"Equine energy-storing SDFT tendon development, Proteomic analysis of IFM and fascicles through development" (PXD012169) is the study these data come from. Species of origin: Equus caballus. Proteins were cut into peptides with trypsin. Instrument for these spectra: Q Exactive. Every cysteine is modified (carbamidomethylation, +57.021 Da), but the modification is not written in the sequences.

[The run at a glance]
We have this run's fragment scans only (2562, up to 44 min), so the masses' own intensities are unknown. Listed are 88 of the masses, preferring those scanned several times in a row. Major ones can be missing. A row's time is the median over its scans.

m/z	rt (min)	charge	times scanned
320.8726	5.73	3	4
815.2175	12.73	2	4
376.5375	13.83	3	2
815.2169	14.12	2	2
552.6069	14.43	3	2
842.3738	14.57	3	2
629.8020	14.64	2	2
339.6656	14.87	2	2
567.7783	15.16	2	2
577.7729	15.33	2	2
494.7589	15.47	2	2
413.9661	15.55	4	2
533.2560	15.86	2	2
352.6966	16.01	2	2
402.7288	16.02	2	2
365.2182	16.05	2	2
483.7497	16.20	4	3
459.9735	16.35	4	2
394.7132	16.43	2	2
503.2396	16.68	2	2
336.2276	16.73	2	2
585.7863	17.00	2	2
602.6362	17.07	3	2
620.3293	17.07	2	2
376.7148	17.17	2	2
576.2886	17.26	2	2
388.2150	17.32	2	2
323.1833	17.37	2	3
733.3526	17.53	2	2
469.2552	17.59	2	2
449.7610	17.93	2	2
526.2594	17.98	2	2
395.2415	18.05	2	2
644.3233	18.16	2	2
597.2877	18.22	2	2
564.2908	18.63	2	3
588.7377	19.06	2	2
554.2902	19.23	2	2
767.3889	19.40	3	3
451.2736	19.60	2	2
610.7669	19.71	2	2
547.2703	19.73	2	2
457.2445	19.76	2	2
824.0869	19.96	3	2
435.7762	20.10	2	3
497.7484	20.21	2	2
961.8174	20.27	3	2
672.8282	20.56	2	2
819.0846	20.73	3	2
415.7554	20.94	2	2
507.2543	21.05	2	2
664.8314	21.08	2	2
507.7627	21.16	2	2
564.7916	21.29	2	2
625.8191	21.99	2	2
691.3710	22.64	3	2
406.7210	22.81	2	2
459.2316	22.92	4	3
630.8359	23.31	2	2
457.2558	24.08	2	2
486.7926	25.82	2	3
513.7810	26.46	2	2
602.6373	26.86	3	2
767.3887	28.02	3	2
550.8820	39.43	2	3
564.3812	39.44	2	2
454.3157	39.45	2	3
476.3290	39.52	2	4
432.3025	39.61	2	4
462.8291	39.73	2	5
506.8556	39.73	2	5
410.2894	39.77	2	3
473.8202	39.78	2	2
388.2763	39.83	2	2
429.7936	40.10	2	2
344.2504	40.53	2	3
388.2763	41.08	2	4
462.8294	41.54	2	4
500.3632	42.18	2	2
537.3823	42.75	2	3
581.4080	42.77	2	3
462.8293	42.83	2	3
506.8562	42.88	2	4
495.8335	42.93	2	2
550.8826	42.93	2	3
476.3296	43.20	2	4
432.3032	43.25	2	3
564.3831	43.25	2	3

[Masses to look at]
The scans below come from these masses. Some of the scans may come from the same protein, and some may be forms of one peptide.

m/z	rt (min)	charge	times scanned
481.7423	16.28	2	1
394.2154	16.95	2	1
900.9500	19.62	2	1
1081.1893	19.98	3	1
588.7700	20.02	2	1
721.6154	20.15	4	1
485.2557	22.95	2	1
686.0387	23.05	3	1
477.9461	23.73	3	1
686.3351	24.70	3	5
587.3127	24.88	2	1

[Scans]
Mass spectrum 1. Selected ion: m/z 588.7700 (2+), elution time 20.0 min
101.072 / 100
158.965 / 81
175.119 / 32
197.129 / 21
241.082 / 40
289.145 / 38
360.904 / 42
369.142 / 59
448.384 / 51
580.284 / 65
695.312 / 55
Explained peaks:
175.119 → y1
580.284 → y4
695.312 → y5
241.082 → b2
369.142 → b3
101.072 → immonium Q
Peptide candidates:
* [-17.0265]-QEQIDNQYR, probability 0.99

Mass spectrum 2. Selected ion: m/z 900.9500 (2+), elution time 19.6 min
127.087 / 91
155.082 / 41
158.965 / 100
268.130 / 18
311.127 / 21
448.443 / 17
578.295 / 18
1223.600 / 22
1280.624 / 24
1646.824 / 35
Explained peaks:
1223.600 → y13
1280.624 → y14
1646.824 → y18
155.082 → b2
268.130 → b3
578.295 → b7
127.087 → a2
Peptide candidates:
* GPP[+15.9949]GPVGPP[+15.9949]GLAGPP[+15.9949]GESGR, probability 0.30
* another sequence or form, probability 0.70

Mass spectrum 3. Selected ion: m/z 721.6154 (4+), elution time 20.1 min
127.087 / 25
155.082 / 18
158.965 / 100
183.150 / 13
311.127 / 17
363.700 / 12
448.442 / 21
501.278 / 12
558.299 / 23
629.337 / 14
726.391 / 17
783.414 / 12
Explained peaks:
501.278 → y5
558.299 → y6
629.337 → y7
726.391 → y8
363.700 → y8++
783.414 → y9
Peptide candidates:
* GLTGPIGPP[+15.9949]GPAGAP[+15.9949]GDKGETGPSGPAGPTGAR, probability 0.25
* another sequence or form, probability 0.75

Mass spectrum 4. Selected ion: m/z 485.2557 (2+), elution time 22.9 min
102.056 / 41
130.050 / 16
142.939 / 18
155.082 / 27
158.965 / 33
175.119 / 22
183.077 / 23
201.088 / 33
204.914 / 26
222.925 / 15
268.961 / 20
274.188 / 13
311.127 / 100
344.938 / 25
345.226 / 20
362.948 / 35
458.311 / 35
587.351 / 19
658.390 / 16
Explained peaks:
175.119 → y1
274.188 → y2
345.226 → y3
458.311 → y4
587.351 → y5
658.390 → y6
183.077 → b2
155.082 → a2
102.056 → immonium E
Peptide candidates:
* [-17.0265]-QAEAELAVR, probability 0.99

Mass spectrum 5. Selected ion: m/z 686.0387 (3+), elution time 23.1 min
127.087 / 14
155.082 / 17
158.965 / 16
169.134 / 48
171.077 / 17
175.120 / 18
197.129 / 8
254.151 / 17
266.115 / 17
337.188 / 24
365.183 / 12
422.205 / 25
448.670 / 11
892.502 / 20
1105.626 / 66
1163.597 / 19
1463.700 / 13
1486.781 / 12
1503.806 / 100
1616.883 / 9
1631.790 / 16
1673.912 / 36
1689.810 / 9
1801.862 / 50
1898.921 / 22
Explained peaks: no ion series assigned
Peptide candidates: not identified

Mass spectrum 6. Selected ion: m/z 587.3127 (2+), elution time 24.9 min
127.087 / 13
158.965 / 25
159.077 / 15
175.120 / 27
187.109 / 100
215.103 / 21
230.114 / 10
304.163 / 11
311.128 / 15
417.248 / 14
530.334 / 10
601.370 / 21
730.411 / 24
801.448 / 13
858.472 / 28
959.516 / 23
Explained peaks:
175.120 → y1
304.163 → y2
417.248 → y3
530.334 → y4
601.370 → y5
730.411 → y6
801.448 → y7
858.472 → y8
959.516 → y9
215.103 → b2
187.109 → a2
159.077 → int TG
230.114 → int TGA
Peptide candidates:
* DVTGAEALLER, probability 0.99

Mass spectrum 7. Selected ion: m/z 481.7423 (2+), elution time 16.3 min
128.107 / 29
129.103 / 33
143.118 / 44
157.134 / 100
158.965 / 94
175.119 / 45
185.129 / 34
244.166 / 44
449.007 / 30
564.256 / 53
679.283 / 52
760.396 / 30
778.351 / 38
Explained peaks:
175.119 → y1
564.256 → y5
679.283 → y6
778.351 → y7
185.129 → b2
157.134 → a2
Peptide candidates:
* ALVDGCATR, probability 0.99

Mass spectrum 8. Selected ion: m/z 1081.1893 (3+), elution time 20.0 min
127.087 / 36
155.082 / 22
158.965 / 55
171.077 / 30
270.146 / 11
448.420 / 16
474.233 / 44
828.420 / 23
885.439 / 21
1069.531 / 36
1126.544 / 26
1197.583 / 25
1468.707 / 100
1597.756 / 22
Explained peaks:
474.233 → y4
828.420 → y8
885.439 → y9
1069.531 → y11
1126.544 → y12
1197.583 → y13
1468.707 → y16
155.082 → b2
127.087 → a2
171.077 → int P[+15.9949]G
270.146 → int P[+15.9949]GV
Peptide candidates:
* GPSGPP[+15.9949]GPDGNKGEP[+15.9949]GVLGAP[+15.9949]GTAGPSGPSGLP[+15.9949]GER, probability 0.25
* another sequence or form, probability 0.75

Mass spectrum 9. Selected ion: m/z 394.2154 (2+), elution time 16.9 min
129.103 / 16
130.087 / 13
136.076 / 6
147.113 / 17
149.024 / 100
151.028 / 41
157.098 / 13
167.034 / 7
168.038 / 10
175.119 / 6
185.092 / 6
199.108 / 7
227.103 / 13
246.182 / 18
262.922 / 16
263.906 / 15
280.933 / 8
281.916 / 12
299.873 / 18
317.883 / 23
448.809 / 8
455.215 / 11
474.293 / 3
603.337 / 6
Explained peaks:
147.113 → y1
246.182 → y2
474.293 → y4
603.337 → y5
185.092 → b2
129.103 → y1-H2O
130.087 → y1-NH3
157.098 → a2
Peptide candidates:
* SPELDVK, probability 0.95

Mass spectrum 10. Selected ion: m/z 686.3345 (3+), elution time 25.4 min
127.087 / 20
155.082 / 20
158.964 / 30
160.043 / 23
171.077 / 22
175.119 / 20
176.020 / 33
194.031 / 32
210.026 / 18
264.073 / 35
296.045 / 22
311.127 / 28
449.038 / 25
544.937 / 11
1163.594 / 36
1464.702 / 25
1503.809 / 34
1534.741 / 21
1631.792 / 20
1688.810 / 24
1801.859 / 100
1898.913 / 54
Explained peaks: no ion series assigned
Peptide candidates: unidentified

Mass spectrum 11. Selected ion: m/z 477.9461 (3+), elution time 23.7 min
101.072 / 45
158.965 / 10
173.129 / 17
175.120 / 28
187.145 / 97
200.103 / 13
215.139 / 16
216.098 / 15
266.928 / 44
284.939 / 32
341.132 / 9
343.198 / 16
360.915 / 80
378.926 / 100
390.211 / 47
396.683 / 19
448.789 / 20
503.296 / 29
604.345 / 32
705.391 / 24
Explained peaks:
175.120 → y1
390.211 → y3
503.296 → y4
604.345 → y5
705.391 → y6
215.139 → b2
343.198 → b3
187.145 → a2
200.103 → int QA
216.098 → int SQ
101.072 → immonium Q
Peptide candidates:
* TLQAITVTTLSQR, probability 0.99

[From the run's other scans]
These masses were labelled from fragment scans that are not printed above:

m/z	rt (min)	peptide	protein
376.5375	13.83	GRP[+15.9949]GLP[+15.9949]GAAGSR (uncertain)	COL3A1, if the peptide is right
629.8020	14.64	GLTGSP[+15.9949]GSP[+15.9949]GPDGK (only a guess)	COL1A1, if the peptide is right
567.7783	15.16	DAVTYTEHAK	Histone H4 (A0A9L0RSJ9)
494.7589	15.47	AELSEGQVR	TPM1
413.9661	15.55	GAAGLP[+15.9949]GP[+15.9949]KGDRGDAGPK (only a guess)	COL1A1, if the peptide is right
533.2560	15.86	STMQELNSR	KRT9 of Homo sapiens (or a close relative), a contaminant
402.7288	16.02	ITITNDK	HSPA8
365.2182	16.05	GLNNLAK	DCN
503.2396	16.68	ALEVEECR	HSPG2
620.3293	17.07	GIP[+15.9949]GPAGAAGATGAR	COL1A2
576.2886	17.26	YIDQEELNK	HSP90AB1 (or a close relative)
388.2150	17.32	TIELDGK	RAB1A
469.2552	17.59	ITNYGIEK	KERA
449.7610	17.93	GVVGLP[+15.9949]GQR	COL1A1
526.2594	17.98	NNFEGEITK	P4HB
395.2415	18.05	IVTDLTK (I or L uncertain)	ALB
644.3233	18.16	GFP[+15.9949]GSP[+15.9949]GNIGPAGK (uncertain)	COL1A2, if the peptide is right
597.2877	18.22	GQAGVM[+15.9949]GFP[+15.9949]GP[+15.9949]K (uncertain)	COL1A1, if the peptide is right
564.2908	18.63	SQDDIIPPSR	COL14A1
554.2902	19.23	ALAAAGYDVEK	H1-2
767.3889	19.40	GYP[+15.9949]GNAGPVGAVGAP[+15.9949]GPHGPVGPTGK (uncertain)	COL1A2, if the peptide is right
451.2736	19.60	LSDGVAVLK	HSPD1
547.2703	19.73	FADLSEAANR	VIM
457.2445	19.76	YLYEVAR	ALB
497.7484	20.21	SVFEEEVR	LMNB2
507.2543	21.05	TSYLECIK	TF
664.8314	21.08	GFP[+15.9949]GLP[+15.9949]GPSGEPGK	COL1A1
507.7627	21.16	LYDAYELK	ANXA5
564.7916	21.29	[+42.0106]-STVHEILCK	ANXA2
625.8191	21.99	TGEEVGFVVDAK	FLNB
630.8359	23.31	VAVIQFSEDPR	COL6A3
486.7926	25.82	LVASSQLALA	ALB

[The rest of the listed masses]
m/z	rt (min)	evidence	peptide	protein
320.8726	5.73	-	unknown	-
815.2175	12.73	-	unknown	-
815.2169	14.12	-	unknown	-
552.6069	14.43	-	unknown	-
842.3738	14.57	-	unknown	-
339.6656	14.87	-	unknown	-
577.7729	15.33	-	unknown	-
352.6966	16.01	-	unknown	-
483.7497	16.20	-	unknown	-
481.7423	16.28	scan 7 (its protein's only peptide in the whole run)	ALVDGCATR	COL5A1 (rests on one peptide)
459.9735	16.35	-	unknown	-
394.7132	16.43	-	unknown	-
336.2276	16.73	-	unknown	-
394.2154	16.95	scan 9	SPELDVK	AHNAK
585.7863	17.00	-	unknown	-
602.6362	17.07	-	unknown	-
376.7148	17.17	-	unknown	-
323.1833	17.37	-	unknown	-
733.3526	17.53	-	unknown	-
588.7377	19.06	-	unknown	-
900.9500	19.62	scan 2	GPP[+15.9949]GPVGPP[+15.9949]GLAGPP[+15.9949]GESGR (only a guess)	COL1A1, if the peptide is right
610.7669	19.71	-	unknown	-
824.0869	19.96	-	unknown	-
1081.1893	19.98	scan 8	GPSGPP[+15.9949]GPDGNKGEP[+15.9949]GVLGAP[+15.9949]GTAGPSGPSGLP[+15.9949]GER (only a guess)	COL1A2, if the peptide is right
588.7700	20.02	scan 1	[-17.0265]-QEQIDNQYR	SPTAN1
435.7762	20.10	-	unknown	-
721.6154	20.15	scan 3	GLTGPIGPP[+15.9949]GPAGAP[+15.9949]GDKGETGPSGPAGPTGAR (only a guess)	COL1A1, if the peptide is right
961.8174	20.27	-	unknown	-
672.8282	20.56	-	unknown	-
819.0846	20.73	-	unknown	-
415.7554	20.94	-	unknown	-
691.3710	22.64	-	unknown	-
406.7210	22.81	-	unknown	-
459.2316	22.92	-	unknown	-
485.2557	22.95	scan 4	[-17.0265]-QAEAELAVR	PLEC
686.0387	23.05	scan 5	unknown	-
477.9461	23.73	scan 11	TLQAITVTTLSQR	AFP
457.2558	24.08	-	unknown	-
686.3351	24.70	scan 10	unknown	-
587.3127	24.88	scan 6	DVTGAEALLER	SPTAN1
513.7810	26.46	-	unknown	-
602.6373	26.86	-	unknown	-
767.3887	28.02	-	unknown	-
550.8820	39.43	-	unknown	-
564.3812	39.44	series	likely an ethoxylated polymer, in a series 44.026 Da apart in neutral mass	-
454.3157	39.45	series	likely an ethoxylated polymer, in a series 44.026 Da apart in neutral mass	-
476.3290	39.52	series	likely an ethoxylated polymer, in a series 44.026 Da apart in neutral mass	-
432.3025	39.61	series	likely an ethoxylated polymer, in a series 44.026 Da apart in neutral mass	-
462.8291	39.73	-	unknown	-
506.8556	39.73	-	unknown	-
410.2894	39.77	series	likely an ethoxylated polymer, in a series 44.026 Da apart in neutral mass	-
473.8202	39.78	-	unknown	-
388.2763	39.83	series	likely an ethoxylated polymer, in a series 44.026 Da apart in neutral mass	-
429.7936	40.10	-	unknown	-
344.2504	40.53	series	likely an ethoxylated polymer, in a series 44.026 Da apart in neutral mass	-
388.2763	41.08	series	likely an ethoxylated polymer, in a series 44.026 Da apart in neutral mass	-
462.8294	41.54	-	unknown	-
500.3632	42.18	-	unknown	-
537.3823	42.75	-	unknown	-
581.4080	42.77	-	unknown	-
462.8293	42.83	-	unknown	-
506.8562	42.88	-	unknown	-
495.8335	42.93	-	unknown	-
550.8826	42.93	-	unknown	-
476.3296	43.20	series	likely an ethoxylated polymer, in a series 44.026 Da apart in neutral mass	-
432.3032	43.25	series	likely an ethoxylated polymer, in a series 44.026 Da apart in neutral mass	-
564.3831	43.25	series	likely an ethoxylated polymer, in a series 44.026 Da apart in neutral mass	-

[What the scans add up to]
- Scans 1 and 6: 2 peptides of Spectrin alpha chain, non-erythrocytic 1 (SPTAN1, F6UPM7). These scans cover residues 1058-1066 and 1362-1372 of its 2463 residues.